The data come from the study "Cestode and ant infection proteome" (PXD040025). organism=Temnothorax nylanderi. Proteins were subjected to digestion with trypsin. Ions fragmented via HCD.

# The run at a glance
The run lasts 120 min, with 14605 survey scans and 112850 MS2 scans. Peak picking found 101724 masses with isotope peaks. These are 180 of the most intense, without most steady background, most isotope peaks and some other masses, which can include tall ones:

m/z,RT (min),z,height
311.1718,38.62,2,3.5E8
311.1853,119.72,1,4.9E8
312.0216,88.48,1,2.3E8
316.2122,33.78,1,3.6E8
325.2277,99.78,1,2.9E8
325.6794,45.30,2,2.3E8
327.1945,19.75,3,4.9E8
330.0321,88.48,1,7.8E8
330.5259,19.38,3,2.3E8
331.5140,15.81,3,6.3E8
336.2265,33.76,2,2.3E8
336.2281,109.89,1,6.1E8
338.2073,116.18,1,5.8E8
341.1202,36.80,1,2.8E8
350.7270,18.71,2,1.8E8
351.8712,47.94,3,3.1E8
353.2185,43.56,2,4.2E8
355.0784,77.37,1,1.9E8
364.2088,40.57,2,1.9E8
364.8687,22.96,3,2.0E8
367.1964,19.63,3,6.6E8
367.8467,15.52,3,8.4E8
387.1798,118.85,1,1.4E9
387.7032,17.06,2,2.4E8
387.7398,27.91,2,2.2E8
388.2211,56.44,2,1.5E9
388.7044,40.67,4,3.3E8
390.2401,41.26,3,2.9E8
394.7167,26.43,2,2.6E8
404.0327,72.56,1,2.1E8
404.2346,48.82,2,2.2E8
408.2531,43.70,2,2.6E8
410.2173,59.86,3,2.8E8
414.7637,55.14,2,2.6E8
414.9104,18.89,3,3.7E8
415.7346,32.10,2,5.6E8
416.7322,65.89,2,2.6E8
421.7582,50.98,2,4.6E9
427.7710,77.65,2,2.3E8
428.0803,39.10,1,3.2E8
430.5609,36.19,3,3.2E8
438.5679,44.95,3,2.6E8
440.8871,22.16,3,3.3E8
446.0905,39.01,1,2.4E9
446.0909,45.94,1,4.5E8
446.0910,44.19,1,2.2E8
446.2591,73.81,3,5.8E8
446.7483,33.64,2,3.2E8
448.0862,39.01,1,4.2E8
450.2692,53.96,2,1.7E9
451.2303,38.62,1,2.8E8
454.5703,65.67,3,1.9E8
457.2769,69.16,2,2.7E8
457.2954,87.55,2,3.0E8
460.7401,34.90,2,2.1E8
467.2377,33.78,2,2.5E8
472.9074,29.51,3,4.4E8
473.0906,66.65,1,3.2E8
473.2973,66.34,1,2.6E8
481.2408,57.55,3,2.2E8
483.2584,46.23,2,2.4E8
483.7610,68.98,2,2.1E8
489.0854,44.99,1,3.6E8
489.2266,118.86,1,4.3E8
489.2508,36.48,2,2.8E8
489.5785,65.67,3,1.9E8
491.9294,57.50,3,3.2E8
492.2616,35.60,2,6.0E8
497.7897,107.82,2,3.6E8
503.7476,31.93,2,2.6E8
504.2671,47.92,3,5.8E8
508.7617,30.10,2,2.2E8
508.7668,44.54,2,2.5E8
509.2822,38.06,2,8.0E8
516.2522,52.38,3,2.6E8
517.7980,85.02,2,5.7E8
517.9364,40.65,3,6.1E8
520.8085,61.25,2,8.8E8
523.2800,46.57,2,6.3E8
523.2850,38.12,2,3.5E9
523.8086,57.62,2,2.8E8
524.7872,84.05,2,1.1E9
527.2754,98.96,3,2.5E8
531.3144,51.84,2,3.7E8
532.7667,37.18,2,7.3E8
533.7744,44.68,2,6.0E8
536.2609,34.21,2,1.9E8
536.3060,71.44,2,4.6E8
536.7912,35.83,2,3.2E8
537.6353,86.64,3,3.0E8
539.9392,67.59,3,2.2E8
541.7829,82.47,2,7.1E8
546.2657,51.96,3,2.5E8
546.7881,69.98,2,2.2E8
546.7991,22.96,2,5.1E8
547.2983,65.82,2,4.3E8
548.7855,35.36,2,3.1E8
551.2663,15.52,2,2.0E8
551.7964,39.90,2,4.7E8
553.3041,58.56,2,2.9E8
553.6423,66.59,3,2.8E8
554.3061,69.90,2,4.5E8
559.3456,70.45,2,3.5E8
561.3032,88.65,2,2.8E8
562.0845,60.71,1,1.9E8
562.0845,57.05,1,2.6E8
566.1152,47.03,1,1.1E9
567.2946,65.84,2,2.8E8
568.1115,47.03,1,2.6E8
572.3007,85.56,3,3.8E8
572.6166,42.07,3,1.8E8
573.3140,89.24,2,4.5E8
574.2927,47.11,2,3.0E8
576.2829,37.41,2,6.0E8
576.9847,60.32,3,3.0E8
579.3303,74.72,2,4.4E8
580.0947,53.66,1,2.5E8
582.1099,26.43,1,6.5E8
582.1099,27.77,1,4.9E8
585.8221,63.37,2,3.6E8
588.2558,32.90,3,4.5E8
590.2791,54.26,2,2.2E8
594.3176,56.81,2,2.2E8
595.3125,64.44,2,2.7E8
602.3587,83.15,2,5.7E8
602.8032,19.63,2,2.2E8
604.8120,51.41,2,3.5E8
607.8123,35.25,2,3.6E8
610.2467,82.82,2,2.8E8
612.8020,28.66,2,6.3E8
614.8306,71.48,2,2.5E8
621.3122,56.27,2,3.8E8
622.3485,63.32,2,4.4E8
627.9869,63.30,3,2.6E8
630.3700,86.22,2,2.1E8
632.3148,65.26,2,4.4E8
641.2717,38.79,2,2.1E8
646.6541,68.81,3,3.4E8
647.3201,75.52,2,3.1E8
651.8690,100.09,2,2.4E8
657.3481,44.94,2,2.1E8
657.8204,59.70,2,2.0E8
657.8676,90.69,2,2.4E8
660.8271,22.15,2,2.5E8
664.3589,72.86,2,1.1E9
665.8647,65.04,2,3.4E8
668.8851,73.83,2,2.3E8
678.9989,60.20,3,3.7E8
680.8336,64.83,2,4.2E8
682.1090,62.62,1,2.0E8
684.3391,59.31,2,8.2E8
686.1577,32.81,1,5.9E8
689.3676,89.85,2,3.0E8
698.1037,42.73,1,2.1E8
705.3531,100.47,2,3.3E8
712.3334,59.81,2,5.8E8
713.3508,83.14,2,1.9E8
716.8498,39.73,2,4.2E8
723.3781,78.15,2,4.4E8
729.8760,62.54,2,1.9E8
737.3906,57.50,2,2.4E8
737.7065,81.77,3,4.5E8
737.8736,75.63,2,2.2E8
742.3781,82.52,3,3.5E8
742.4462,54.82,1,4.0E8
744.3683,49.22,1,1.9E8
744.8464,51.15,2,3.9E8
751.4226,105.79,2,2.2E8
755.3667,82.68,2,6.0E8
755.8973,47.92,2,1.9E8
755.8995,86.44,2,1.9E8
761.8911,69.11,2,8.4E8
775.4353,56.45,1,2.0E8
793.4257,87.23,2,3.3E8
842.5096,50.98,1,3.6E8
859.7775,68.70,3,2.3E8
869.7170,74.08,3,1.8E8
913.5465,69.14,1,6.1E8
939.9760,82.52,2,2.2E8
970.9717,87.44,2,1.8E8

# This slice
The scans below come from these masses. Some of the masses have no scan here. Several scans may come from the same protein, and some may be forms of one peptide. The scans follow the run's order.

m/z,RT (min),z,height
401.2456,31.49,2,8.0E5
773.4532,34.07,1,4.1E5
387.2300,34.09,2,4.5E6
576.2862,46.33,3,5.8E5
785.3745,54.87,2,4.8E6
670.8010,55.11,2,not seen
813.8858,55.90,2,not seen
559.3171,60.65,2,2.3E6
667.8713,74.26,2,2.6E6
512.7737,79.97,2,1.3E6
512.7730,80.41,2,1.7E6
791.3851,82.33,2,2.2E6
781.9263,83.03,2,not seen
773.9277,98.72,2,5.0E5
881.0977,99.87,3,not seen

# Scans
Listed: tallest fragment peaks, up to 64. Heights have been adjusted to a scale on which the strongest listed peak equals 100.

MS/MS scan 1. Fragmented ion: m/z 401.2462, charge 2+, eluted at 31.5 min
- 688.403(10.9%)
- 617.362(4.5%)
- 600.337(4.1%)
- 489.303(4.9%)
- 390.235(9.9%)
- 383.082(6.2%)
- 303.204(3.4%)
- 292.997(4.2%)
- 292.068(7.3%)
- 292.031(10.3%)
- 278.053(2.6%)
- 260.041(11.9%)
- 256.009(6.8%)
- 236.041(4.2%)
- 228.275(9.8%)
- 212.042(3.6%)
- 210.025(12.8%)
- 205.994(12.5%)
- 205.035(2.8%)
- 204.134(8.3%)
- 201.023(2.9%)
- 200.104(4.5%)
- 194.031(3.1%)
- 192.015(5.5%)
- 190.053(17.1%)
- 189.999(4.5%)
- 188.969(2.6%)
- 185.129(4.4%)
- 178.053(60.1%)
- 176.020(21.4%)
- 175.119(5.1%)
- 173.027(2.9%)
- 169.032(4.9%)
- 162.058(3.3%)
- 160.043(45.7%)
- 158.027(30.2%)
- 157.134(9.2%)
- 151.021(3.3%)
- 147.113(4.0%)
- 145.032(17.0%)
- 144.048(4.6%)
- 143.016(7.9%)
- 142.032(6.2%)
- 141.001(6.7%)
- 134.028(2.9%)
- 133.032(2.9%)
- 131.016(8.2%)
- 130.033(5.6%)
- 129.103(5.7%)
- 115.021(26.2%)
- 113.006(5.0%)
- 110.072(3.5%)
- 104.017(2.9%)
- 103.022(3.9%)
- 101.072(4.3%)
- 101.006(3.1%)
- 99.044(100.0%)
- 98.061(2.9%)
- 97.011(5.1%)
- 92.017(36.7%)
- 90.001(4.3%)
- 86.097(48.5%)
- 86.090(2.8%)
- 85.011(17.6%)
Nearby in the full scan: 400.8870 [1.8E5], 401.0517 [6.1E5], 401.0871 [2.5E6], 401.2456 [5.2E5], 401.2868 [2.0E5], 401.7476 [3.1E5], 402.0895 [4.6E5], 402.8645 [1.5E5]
Identified fragments: y1 +K 147.11 | y2 +G 204.13 | y3 +V 303.20 | y4 +S 390.24 | y5 +V 489.30 | y6 +Q 617.36 | y7 +A 688.40 | b2 +IA 185.13 | y1-H2O 129.10 | y6-NH3 600.34 | a2 157.13 | immonium L/I 86.10 | immonium Q 101.07
Peptide matches:
1) IAQVSVGK - probable
Source protein: UDP-glucose 4-epimerase (LOC112467371, A0A6J1RBU8, Temnothorax curvispinosus)

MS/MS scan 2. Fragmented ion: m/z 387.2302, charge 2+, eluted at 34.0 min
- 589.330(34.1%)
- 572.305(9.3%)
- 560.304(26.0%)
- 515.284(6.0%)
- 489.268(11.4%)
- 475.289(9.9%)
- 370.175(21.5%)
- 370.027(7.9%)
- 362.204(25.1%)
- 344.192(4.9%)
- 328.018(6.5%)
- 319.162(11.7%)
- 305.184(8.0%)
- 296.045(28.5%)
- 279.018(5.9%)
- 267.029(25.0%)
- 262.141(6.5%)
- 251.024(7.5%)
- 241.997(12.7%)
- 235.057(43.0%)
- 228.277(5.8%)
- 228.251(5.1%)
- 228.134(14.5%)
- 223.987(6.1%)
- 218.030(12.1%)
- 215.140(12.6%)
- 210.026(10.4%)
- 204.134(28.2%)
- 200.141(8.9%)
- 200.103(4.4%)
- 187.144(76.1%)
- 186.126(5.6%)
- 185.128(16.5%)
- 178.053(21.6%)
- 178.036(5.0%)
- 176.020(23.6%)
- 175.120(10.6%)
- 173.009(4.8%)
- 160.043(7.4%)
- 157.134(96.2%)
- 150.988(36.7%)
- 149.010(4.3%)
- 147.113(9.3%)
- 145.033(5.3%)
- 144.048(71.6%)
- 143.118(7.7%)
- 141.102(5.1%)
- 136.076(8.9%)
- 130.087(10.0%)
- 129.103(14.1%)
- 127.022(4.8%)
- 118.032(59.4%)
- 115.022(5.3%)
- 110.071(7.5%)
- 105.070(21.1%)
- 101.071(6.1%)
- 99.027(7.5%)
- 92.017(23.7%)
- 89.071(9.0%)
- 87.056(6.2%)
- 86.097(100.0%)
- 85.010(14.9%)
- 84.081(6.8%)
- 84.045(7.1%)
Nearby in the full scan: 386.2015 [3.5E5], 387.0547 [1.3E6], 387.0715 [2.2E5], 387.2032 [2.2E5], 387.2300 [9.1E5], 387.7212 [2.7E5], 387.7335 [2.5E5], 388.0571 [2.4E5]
Identified fragments: y1 +K 147.11 | y2 +G 204.13 | y3 +T 305.18 | y4 +G 362.20 | y5 +L 475.29 | y6 +N 589.33 | b2 +AI 185.13 | y1-H2O 129.10 | y1-NH3 130.09 | y2-H2O 186.13 | y4-H2O 344.19 | y6-NH3 572.31 | a2 157.13 | immonium K-NH3 84.08 | immonium L/I 86.10 | immonium N 87.06
Peptide matches:
1) AINLGTGK - confident
Source protein: UDP-glucose 4-epimerase (LOC112467371, A0A6J1RBU8, Temnothorax curvispinosus)

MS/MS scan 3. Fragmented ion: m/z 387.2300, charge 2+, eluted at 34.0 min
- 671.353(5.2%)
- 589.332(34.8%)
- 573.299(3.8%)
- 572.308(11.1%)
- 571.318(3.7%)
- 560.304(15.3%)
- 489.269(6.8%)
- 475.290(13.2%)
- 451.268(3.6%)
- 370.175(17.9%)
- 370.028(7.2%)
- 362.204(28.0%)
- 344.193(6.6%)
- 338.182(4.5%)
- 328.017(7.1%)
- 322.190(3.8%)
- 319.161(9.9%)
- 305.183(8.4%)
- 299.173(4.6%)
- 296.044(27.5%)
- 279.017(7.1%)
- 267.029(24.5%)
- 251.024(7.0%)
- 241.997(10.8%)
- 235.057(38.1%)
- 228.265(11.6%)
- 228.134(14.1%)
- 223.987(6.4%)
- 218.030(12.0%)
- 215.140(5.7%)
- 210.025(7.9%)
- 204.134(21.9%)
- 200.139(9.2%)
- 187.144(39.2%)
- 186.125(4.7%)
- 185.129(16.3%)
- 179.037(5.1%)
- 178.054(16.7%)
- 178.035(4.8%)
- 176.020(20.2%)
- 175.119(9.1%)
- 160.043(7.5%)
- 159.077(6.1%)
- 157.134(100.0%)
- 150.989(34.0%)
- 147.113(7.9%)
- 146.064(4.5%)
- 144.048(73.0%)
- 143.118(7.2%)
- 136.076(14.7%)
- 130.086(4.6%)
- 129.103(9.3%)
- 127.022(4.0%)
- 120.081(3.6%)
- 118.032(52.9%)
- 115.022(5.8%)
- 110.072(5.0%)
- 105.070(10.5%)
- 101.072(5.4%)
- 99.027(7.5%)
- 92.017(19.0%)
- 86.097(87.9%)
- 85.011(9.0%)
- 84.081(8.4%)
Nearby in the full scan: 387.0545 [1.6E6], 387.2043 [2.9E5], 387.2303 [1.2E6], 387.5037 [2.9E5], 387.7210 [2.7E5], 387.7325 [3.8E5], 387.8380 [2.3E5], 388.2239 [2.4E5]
The same precursor as scan 2 and at about the same time. Shared peaks include scan 2's b2, y1, y2, y3, y4, y5 and y6.
Identified fragments: y1 +K 147.11 | y2 +G 204.13 | y3 +T 305.18 | y4 +G 362.20 | y5 +L 475.29 | y6 +N 589.33 | b2 +AI 185.13 | b3 +N 299.17 | y1-H2O 129.10 | y1-NH3 130.09 | y2-H2O 186.13 | y4-H2O 344.19 | y6-H2O 571.32 | y6-NH3 572.31 | b5-H2O 451.27 | a2 157.13 | immonium K-NH3 84.08 | immonium L/I 86.10
Peptide matches:
1) AINLGTGK - confident
Source protein: UDP-glucose 4-epimerase (LOC112467371, A0A6J1RBU8, Temnothorax curvispinosus)

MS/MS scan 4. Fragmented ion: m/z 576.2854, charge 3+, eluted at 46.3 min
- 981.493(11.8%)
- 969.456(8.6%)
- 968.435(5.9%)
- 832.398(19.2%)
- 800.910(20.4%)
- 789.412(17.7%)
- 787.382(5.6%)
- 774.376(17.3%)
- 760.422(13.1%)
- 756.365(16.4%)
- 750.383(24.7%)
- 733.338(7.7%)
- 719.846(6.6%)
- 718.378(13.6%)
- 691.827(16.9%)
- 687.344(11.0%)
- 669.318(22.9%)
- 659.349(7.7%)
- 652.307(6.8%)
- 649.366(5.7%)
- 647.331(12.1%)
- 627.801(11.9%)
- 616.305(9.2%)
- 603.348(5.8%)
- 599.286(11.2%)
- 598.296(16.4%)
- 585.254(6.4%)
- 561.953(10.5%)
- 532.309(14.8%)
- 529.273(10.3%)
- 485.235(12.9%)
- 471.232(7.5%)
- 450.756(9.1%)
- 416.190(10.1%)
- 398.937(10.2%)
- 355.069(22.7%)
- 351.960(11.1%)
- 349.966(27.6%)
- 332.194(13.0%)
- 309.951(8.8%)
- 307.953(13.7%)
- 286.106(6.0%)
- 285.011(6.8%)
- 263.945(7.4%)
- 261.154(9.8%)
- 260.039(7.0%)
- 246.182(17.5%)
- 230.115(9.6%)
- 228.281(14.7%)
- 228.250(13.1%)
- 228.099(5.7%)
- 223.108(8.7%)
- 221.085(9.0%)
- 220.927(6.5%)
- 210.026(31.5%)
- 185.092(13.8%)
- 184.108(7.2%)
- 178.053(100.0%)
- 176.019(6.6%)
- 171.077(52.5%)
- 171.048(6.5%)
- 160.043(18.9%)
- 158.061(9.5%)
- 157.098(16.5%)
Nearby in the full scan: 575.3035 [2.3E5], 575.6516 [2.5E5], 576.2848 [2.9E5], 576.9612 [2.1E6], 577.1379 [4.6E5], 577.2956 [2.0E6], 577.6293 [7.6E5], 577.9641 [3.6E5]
Identified fragments: y2 +NK 261.15 | y3 +A 332.19 | y5 +SI 532.31 | y6 +A 603.35 | y7 +D 718.38 | y8 +A 789.41 | b4 416.19 | b5 +I 529.27 | b6 +S 616.31 | b7 +A 687.34 | b8 +S 774.38 | b6-H2O 598.30 | b8-H2O 756.37 | a7 659.35
Peptide matches:
1) RSGDISASYADASIANK selected as M+1 - confident
Source protein: UDP-glucose 4-epimerase (LOC112467371, A0A6J1RBU8, Temnothorax curvispinosus)

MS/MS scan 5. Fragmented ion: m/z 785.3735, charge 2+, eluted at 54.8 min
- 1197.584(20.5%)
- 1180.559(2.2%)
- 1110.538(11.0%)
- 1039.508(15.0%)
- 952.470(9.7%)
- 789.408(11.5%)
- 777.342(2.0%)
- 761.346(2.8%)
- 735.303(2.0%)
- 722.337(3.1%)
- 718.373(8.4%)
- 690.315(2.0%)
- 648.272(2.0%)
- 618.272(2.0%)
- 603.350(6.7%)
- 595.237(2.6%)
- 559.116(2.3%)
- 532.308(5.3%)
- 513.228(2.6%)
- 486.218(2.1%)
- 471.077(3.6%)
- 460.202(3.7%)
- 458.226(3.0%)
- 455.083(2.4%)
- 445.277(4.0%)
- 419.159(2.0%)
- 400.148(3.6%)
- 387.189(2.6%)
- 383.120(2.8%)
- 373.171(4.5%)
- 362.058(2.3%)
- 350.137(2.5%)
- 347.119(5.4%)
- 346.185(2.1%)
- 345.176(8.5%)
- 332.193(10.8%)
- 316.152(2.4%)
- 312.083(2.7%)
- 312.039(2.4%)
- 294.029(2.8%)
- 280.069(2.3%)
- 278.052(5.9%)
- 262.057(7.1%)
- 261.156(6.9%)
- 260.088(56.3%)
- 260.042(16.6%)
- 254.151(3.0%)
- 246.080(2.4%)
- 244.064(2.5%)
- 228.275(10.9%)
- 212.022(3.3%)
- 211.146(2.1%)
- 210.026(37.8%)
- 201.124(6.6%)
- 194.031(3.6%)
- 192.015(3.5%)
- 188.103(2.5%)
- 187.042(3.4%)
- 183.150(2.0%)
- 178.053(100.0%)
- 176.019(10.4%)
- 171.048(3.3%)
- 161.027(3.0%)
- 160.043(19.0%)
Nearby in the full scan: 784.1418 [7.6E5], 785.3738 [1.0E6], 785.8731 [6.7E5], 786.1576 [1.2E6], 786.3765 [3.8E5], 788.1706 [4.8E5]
Identified fragments: y2 +NK 261.16 | y3 +A 332.19 | y4 +I 445.28 | y5 +S 532.31 | y6 +A 603.35 | y7 +D 718.37 | y8 +A 789.41 | y9 +Y 952.47 | y10 +S 1039.51 | y11 +A 1110.54 | y12 +S 1197.58 | b3 +SGD 260.09 | b4 +I 373.17 | b5 +S 460.20 | b7 +AS 618.27 | y12-NH3 1180.56 | b6-H2O 513.23 | a4 345.18 | internal DIS 316.15 | internal YAD 350.14 | internal DISA 387.19
Peptide matches:
1) SGDISASYADASIANK - confident
Source protein: UDP-glucose 4-epimerase (LOC112467371, A0A6J1RBU8, Temnothorax curvispinosus)

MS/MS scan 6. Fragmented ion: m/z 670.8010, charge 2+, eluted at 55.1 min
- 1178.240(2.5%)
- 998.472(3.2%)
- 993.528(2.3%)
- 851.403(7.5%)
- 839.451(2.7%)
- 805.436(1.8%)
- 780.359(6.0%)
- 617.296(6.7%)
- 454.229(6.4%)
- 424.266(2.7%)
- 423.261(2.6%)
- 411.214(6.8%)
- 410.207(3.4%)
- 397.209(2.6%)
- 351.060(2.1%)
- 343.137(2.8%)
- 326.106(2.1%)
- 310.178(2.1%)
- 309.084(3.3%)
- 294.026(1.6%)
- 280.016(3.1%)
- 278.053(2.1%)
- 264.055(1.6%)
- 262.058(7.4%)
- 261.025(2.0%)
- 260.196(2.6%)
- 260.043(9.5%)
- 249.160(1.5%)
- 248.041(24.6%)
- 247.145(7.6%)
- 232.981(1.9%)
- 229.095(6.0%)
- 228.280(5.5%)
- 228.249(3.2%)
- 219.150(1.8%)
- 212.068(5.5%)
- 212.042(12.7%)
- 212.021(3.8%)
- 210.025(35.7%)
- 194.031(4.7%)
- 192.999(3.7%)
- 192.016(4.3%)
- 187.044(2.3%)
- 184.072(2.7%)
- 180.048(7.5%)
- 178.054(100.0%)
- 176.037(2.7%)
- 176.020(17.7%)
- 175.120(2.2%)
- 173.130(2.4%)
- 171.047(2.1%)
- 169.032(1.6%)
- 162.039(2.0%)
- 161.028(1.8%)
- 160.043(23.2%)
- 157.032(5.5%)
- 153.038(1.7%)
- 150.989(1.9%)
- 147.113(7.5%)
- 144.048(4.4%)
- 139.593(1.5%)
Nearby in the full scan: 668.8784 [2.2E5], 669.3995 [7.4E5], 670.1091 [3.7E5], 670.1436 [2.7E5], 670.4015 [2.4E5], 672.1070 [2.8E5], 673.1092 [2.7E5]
Identified fragments: y1 +K 147.11 | y2 +Y 310.18 | y3 +S 397.21 | y4 +G 454.23 | y5 +Y 617.30 | y6 +Y 780.36 | y7 +A 851.40 | y8 +F 998.47 | b2 +NN 229.10 | b3 +N 343.14 | b2-NH3 212.07 | b3-NH3 326.11
Peptide matches:
1) NNNFAYYGSYK - probable
Source protein: Glucose-6-phosphate 1-dehydrogenase (LOC112456087, A0A6J1PXS4, Temnothorax curvispinosus)

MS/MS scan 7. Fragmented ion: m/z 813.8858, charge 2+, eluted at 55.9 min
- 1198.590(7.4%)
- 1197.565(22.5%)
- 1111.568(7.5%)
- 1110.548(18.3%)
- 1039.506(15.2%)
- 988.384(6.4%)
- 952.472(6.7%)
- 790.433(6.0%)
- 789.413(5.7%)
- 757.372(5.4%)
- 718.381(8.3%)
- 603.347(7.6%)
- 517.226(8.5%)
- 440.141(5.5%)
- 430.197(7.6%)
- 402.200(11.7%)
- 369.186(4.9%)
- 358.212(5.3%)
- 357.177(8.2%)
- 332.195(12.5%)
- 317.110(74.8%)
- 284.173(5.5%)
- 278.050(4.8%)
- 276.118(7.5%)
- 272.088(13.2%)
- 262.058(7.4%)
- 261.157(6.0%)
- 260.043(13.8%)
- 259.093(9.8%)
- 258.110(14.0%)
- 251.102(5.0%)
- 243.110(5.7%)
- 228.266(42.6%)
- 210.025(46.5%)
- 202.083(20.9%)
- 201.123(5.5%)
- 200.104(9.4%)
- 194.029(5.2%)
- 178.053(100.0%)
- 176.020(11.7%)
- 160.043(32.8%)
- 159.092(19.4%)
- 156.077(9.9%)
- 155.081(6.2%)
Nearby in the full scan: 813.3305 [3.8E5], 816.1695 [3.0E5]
Compared with scan 5, the neutral mass is about 57.02 Da heavier. Shared peaks include scan 5's y3, y6, y7, y8, y9, y10, y11 and y12. Shifted by that mass: that scan's b3 to 317.11, b4 to 430.20, b5 to 517.23.
Identified fragments: y2 +NK 261.16 | y3 +A 332.20 | y6 +ASI 603.35 | y7 +D 718.38 | y8 +A 789.41 | y9 +Y 952.47 | y10 +S 1039.51 | y11 +A 1110.55 | y12 +S 1197.57 | b2 +[+57.0215]-SG 202.08 | b3 +D 317.11 | b4 +I 430.20 | b5 +S 517.23 | a4 402.20 | internal ADA 258.11
Peptide matches:
1) [+57.0215]-SGDISASYADASIANK - likely
Source protein: UDP-glucose 4-epimerase (LOC112467371, A0A6J1RBU8, Temnothorax curvispinosus), if the peptide is right

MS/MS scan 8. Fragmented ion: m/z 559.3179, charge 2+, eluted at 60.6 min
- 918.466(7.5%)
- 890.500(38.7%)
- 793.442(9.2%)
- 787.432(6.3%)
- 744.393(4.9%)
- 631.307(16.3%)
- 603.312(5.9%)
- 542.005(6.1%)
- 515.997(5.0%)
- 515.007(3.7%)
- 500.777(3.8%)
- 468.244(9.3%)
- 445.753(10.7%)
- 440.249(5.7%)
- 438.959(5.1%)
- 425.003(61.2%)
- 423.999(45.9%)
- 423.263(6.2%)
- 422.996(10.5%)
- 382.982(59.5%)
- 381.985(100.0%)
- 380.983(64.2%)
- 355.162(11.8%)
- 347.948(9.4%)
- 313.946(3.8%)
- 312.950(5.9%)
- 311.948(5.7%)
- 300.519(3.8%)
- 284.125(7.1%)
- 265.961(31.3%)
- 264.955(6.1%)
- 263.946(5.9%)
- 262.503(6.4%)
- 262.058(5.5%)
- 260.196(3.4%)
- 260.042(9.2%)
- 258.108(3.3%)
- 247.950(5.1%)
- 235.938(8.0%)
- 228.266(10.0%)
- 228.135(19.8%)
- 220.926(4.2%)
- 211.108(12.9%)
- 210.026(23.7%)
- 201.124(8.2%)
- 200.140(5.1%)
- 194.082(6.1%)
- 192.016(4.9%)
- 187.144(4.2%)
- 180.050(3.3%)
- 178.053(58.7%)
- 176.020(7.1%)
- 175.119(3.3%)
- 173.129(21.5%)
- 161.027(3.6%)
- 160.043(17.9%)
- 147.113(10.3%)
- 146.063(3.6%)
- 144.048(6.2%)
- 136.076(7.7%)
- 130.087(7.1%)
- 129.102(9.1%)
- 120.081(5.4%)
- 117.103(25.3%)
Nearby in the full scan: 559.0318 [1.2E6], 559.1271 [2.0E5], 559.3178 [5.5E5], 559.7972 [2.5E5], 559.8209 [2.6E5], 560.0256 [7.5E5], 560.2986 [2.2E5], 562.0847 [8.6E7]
Identified fragments: y1 +K 147.11 | y2 +I 260.20 | y3 +Y 423.26 | y7 793.44 | y8 +P 890.50 | y8 2+ 445.75 | b2 +VQ 228.14 | y1-H2O 129.10 | y1-NH3 130.09 | y9-H2O 2+ 500.78 | b2-NH3 211.11 | a2 200.14 | immonium Y 136.08
Peptide matches:
1) VQPGEALYIK - probable
Source protein: Glucose-6-phosphate 1-dehydrogenase (LOC112456087, A0A6J1PXS4, Temnothorax curvispinosus)

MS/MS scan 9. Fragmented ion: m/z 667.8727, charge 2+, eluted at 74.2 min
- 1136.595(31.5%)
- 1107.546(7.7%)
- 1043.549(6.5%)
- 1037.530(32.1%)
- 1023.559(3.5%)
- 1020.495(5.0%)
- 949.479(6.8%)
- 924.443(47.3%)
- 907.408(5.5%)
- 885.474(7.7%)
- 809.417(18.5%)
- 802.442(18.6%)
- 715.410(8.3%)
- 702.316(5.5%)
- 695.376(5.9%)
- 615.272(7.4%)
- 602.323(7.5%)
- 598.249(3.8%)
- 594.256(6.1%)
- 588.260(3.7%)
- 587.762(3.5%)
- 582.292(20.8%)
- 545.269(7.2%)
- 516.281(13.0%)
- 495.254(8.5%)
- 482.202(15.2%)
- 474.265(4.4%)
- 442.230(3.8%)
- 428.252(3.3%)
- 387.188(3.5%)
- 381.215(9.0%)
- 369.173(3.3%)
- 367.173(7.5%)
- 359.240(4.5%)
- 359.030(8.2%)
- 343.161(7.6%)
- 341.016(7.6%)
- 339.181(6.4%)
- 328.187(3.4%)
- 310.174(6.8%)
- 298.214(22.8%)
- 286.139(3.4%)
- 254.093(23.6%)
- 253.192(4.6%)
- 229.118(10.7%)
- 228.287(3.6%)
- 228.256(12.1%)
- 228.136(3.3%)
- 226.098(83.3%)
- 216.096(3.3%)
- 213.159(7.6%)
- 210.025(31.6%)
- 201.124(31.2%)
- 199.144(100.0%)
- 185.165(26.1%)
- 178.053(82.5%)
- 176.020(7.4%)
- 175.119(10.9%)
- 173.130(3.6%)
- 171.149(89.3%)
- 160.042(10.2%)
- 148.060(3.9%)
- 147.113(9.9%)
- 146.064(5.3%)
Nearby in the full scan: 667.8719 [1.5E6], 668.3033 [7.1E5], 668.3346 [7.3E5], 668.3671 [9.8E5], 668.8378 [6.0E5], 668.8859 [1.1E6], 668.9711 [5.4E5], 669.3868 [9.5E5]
Identified fragments: y1 +K 147.11 | y2 +Y 310.17 | y3 +A 381.22 | y4 +N 495.25 | y5 +S 582.29 | y6 +L 695.38 | y7 +N 809.42 | y8 +D 924.44 | y9 +I 1037.53 | y10 +V 1136.60 | b2 +VV 199.14 | b3 +V 298.21 | y6-H2O 2+ 339.18 | y8-NH3 907.41 | y9-NH3 1020.50 | a2 171.15 | internal LS-CO 173.13 | internal VI-CO 185.17 | internal LS 201.12 | internal VI 213.16 | internal NL 228.14 | internal VID 328.19 | internal IDN 343.16 | internal VIDN 442.23
Peptide matches:
1) VVVIDNLSNAYK - confident
Source protein: UDP-glucose 4-epimerase (LOC112467371, A0A6J1RBU8, Temnothorax curvispinosus)
Apparently also in the isolation window: DLGTM[+15.9949]SLQDAIR [z=2] - y1 175.12 | b2 229.12 | b3 286.14 | y3 359.24 | b4 387.19 | y4 474.27 | y5 602.32 | y6 715.41 | y7 802.44 | y8 949.48 | y10 1107.55

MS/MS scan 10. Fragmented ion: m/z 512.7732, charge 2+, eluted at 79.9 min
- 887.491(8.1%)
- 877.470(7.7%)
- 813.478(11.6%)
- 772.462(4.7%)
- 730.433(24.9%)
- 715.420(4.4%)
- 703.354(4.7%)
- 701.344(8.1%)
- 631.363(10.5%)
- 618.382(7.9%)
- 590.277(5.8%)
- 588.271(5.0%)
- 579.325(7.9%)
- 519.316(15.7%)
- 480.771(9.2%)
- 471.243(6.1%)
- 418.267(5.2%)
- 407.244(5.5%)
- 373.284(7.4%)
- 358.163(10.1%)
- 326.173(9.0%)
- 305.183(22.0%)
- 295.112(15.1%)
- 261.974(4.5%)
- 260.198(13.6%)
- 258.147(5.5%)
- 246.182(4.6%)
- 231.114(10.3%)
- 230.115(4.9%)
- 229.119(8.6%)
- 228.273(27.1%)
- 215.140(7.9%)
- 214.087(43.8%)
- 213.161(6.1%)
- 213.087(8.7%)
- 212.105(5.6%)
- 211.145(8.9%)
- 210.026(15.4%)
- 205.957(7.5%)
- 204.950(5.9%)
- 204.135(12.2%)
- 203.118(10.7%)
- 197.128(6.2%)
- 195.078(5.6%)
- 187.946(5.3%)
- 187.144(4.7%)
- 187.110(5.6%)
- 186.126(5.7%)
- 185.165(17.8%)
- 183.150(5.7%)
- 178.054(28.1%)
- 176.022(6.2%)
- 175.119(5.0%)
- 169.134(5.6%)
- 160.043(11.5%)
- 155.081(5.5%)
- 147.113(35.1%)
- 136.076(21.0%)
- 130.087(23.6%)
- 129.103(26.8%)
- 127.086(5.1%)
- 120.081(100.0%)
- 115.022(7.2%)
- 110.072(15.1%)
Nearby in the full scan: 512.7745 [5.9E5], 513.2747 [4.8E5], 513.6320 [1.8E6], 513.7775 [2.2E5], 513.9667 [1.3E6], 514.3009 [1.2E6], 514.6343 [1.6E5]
Identified fragments: y1 +K 147.11 | y2 +L 260.20 | y3 +I 373.28 | y5 +EE 631.36 | y6 +V 730.43 | y7 +M[+15.9949] 877.47 | b2 +FM[+15.9949] 295.11 | y1-H2O 129.10 | y1-NH3 130.09 | y7-CH4SO 813.48 | b2-CH4SO 231.11 | b5-CH4SO 588.27 | internal VEE 358.16 | internal VEEI 471.24 | immonium F 120.08
Peptide matches:
1) FM[+15.9949]VEEILK - confident
Source protein: UDP-glucose 4-epimerase (LOC112467371, A0A6J1RBU8, Temnothorax curvispinosus)

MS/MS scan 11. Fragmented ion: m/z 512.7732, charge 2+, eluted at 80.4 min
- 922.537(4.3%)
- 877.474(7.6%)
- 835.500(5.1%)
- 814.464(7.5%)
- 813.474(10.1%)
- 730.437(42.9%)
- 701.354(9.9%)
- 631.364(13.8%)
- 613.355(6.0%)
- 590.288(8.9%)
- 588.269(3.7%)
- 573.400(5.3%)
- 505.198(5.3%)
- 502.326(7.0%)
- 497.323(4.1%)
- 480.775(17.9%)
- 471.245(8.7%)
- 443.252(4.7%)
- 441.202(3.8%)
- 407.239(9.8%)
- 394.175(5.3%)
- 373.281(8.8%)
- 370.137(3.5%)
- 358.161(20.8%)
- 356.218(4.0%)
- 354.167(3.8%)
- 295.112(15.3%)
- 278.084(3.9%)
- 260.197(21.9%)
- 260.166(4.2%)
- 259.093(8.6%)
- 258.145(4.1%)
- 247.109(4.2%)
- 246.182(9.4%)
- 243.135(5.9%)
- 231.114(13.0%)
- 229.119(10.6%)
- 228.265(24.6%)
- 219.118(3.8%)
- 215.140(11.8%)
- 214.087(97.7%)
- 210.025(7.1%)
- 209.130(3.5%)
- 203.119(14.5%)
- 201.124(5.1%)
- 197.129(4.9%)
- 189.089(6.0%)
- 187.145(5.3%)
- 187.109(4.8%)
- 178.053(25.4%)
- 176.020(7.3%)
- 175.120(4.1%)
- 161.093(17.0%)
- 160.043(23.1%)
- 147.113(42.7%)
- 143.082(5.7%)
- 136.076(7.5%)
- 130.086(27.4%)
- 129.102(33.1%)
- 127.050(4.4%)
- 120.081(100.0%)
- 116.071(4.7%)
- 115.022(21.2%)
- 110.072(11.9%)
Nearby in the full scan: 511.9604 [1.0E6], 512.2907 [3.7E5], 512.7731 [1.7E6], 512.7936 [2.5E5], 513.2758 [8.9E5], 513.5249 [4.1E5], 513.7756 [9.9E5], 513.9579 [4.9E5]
The same precursor as scan 10. Shared peaks include that scan's b2, y1, y2, y3, y5, y6 and y7.
Identified fragments: y1 +K 147.11 | y2 +L 260.20 | y3 +I 373.28 | y4 +E 502.33 | y5 +E 631.36 | y6 +V 730.44 | y7 +M[+15.9949] 877.47 | b2 +FM[+15.9949] 295.11 | b3 +V 394.18 | y1-H2O 129.10 | y1-NH3 130.09 | y5-H2O 613.36 | y7-CH4SO 813.47 | b2-CH4SO 231.11 | b5-CH4SO 588.27 | b6-CH4SO 701.35 | prec-CH4SO 2+ 480.78 | internal EIL 356.22 | internal VEE 358.16 | internal VEEI 471.25 | internal M[+15.9949]VEE 505.20 | immonium F 120.08
Peptide matches:
1) FM[+15.9949]VEEILK - confident
Source protein: UDP-glucose 4-epimerase (LOC112467371, A0A6J1RBU8, Temnothorax curvispinosus)

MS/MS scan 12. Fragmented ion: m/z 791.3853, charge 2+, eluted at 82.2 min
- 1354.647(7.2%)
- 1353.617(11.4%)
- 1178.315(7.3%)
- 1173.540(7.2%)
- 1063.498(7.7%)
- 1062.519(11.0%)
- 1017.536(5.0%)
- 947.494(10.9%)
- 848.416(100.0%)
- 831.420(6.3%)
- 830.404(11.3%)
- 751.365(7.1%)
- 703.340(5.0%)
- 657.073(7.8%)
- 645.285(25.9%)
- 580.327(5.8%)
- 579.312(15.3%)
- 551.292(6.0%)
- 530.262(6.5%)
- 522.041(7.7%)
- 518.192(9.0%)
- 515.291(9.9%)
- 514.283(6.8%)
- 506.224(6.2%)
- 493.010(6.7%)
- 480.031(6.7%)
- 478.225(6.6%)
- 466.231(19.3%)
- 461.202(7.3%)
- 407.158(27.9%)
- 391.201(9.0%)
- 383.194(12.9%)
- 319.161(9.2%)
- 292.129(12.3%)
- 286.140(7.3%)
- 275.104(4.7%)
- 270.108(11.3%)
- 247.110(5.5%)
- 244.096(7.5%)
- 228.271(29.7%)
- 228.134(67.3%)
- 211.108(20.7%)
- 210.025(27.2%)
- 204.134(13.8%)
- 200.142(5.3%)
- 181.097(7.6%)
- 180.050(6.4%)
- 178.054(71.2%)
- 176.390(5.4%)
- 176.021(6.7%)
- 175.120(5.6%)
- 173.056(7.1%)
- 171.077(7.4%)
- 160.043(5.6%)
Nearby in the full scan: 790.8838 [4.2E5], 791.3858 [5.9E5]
Identified fragments: y2 +GK 204.13 | y3 +D 319.16 | y4 +F 466.23 | y5 +I 579.31 | y7 +GD 751.37 | y8 +P 848.42 | y9 +V 947.49 | y10 +D 1062.52 | y12 +YQ 1353.62 | b2 +VQ 228.13 | b3 +Y 391.20 | b7 830.40 | y11-NH3 1173.54 | b2-NH3 211.11 | a2 200.14 | internal GD 173.06 | internal PGD 270.11 | internal GDI 286.14 | internal QY 292.13 | internal PGDI 383.19 | internal YQD 407.16 | internal YQDV 506.22 | internal PGDIF 530.26 | internal PGDIFD 645.29
Peptide matches:
1) VQYQDVPGDIFDGK selected as M+1 - confident
Source protein: Glucose-6-phosphate 1-dehydrogenase (LOC112456087, A0A6J1PXS4, Temnothorax curvispinosus)

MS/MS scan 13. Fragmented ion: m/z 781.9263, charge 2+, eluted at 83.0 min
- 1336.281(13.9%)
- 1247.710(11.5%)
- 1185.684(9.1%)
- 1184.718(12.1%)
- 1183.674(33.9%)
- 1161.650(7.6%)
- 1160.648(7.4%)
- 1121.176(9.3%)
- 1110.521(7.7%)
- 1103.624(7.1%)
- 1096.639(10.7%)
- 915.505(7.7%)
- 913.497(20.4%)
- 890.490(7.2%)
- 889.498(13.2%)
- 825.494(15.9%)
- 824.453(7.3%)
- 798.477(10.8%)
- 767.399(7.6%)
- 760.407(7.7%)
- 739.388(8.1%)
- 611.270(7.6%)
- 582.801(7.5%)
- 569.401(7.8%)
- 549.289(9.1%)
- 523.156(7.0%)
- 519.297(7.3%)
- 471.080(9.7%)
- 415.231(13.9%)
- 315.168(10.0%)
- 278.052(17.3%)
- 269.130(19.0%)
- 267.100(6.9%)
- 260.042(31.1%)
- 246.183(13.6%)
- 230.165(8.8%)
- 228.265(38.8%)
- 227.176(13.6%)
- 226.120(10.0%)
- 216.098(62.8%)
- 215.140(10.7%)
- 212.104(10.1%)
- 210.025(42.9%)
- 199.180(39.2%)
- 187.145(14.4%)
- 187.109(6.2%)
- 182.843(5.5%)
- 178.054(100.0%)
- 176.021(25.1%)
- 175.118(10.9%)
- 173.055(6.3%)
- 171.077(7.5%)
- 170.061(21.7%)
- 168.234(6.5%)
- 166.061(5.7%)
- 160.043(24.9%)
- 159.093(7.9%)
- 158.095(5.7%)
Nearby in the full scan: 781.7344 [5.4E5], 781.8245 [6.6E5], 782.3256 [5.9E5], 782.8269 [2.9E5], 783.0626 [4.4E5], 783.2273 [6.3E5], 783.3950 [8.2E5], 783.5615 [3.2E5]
Identified fragments: y1 +R 175.12 | y4 +QVM[+15.9949] 549.29 | y7 +NLL 889.50 | y9 +TI 1103.62 | y10 +G 1160.65 | b2 +TN 216.10 | b3 +V 315.17 | y1-NH3 158.10 | y7-CH4SO 825.49 | y11-CH4SO 1183.67 | y10 isotope 1161.65
Peptide matches:
1) TNVSGTINLLQVM[+15.9949]R selected as M+1 - probable
Source protein: UDP-glucose 4-epimerase (LOC112467371, A0A6J1RBU8, Temnothorax curvispinosus)

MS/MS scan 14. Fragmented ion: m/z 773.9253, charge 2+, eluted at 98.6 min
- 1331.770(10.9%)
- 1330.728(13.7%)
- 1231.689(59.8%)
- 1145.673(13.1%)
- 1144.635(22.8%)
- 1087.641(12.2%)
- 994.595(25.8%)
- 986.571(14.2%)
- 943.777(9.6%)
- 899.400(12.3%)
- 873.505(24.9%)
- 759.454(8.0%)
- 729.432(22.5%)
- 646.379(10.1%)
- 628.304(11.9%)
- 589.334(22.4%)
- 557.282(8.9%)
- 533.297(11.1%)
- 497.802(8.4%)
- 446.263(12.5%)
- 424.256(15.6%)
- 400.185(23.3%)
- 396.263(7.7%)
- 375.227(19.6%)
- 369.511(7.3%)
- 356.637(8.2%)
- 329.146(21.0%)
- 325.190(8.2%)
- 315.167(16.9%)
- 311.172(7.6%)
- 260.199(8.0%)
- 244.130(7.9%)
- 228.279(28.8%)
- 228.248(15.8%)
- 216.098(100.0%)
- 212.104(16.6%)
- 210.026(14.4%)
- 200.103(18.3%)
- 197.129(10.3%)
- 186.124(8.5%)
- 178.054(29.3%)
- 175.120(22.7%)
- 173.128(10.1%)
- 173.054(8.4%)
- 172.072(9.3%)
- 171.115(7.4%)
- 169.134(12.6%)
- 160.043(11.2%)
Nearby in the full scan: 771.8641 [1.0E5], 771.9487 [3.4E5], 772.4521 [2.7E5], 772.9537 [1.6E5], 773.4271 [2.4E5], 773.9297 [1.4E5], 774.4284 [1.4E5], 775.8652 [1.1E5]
Identified fragments: y1 +R 175.12 | y4 +QVM 533.30 | y5 +L 646.38 | y6 +L 759.45 | y7 +N 873.51 | y8 +I 986.57 | y9 +T 1087.64 | y10 +G 1144.64 | y11 +S 1231.69 | y12 +V 1330.73 | b2 +TN 216.10 | b3 +V 315.17 | internal VSG 244.13
Peptide matches:
1) TNVSGTINLLQVMR selected as M+1 - confident
Source protein: UDP-glucose 4-epimerase (LOC112467371, A0A6J1RBU8, Temnothorax curvispinosus)

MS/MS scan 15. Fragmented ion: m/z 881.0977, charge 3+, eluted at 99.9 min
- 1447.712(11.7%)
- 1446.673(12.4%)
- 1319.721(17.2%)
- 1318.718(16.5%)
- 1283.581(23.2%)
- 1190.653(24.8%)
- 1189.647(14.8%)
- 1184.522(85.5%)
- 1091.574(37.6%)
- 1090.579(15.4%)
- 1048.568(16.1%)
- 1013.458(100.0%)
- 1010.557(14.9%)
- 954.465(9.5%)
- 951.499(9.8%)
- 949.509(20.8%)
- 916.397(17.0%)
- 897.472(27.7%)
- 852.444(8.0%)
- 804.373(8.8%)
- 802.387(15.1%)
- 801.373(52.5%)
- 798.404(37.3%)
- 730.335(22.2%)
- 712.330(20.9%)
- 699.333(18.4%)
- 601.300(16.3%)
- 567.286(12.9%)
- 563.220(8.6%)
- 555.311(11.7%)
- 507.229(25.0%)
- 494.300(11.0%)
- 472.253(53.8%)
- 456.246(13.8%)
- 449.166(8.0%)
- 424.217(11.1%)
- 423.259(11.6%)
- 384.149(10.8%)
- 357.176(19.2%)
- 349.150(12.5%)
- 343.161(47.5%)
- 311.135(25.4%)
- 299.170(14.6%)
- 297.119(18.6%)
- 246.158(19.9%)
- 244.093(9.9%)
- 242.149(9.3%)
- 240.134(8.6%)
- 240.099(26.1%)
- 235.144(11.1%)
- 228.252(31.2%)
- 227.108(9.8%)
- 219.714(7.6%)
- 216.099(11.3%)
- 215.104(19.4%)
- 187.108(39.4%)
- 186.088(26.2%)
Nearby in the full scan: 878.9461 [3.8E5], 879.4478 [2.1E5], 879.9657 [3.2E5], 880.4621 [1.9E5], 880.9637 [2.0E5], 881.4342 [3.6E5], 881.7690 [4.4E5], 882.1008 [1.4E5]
Identified fragments: y2 +AR 246.16 | y4 +PE 472.25 | y5 +E 601.30 | y6 +E 730.34 | y7 +A 801.37 | y8 +D 916.40 | y9 +P 1013.46 | y9 2+ 507.23 | y11 +GN 1184.52 | y12 +V 1283.58 | y13 +Y 1446.67 | b2 +DV 215.10 | b3 +Q 343.16 | b4 +L 456.25 | b6 +DQ 699.33 | b7 +V 798.40 | b8 +V 897.47 | b9 +L 1010.56 | y6-H2O 712.33 | a2 187.11 | internal GQ 186.09 | internal DQ-CO 216.10 | internal QL 242.15 | internal DQ 244.09 | internal LGQ 299.17 | internal GQY 349.15 | internal QLD 357.18
Peptide matches:
1) DVQLDQVVLGQYVGNPDAEEPEAR - confident
Source protein: Glucose-6-phosphate 1-dehydrogenase (LOC112456087, A0A6J1PXS4, Temnothorax curvispinosus)

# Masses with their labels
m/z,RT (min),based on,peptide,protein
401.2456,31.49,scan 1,IAQVSVGK,UDP-glucose 4-epimerase (A0A6J1RBU8)
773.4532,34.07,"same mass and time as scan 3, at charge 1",AINLGTGK,UDP-glucose 4-epimerase (A0A6J1RBU8)
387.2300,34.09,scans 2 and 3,AINLGTGK,UDP-glucose 4-epimerase (A0A6J1RBU8)
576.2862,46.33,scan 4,RSGDISASYADASIANK selected as M+1,UDP-glucose 4-epimerase (A0A6J1RBU8)
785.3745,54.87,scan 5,SGDISASYADASIANK,UDP-glucose 4-epimerase (A0A6J1RBU8)
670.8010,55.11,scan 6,NNNFAYYGSYK,Glucose-6-phosphate 1-dehydrogenase (A0A6J1PXS4)
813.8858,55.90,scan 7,[+57.0215]-SGDISASYADASIANK (uncertain),"UDP-glucose 4-epimerase (A0A6J1RBU8), if the peptide is right"
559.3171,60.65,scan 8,VQPGEALYIK,Glucose-6-phosphate 1-dehydrogenase (A0A6J1PXS4)
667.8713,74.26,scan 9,VVVIDNLSNAYK,UDP-glucose 4-epimerase (A0A6J1RBU8)
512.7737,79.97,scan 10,FM[+15.9949]VEEILK,UDP-glucose 4-epimerase (A0A6J1RBU8)
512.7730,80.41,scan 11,FM[+15.9949]VEEILK,UDP-glucose 4-epimerase (A0A6J1RBU8)
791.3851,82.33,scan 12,VQYQDVPGDIFDGK selected as M+1,Glucose-6-phosphate 1-dehydrogenase (A0A6J1PXS4)
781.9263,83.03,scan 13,TNVSGTINLLQVM[+15.9949]R selected as M+1,UDP-glucose 4-epimerase (A0A6J1RBU8)
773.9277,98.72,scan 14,TNVSGTINLLQVMR selected as M+1,UDP-glucose 4-epimerase (A0A6J1RBU8)
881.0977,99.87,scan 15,DVQLDQVVLGQYVGNPDAEEPEAR,Glucose-6-phosphate 1-dehydrogenase (A0A6J1PXS4)

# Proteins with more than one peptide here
- Scans 1, 2, 3, 4, 5, 9, 10, 11, 13 and 14: 7 peptides of UDP-glucose 4-epimerase (LOC112467371, A0A6J1RBU8, Temnothorax curvispinosus). These scans cover residues 32-43, 117-130, 172-179, 222-229, 278-285 and 312-328 of its 358 residues. Scan 7 may belong here too.
- Scans 6, 8, 12 and 15: 4 peptides of Glucose-6-phosphate 1-dehydrogenase (LOC112456087, A0A6J1PXS4, Temnothorax curvispinosus). These scans cover residues 300-323, 375-388, 398-407 and 502-512 of its 516 residues.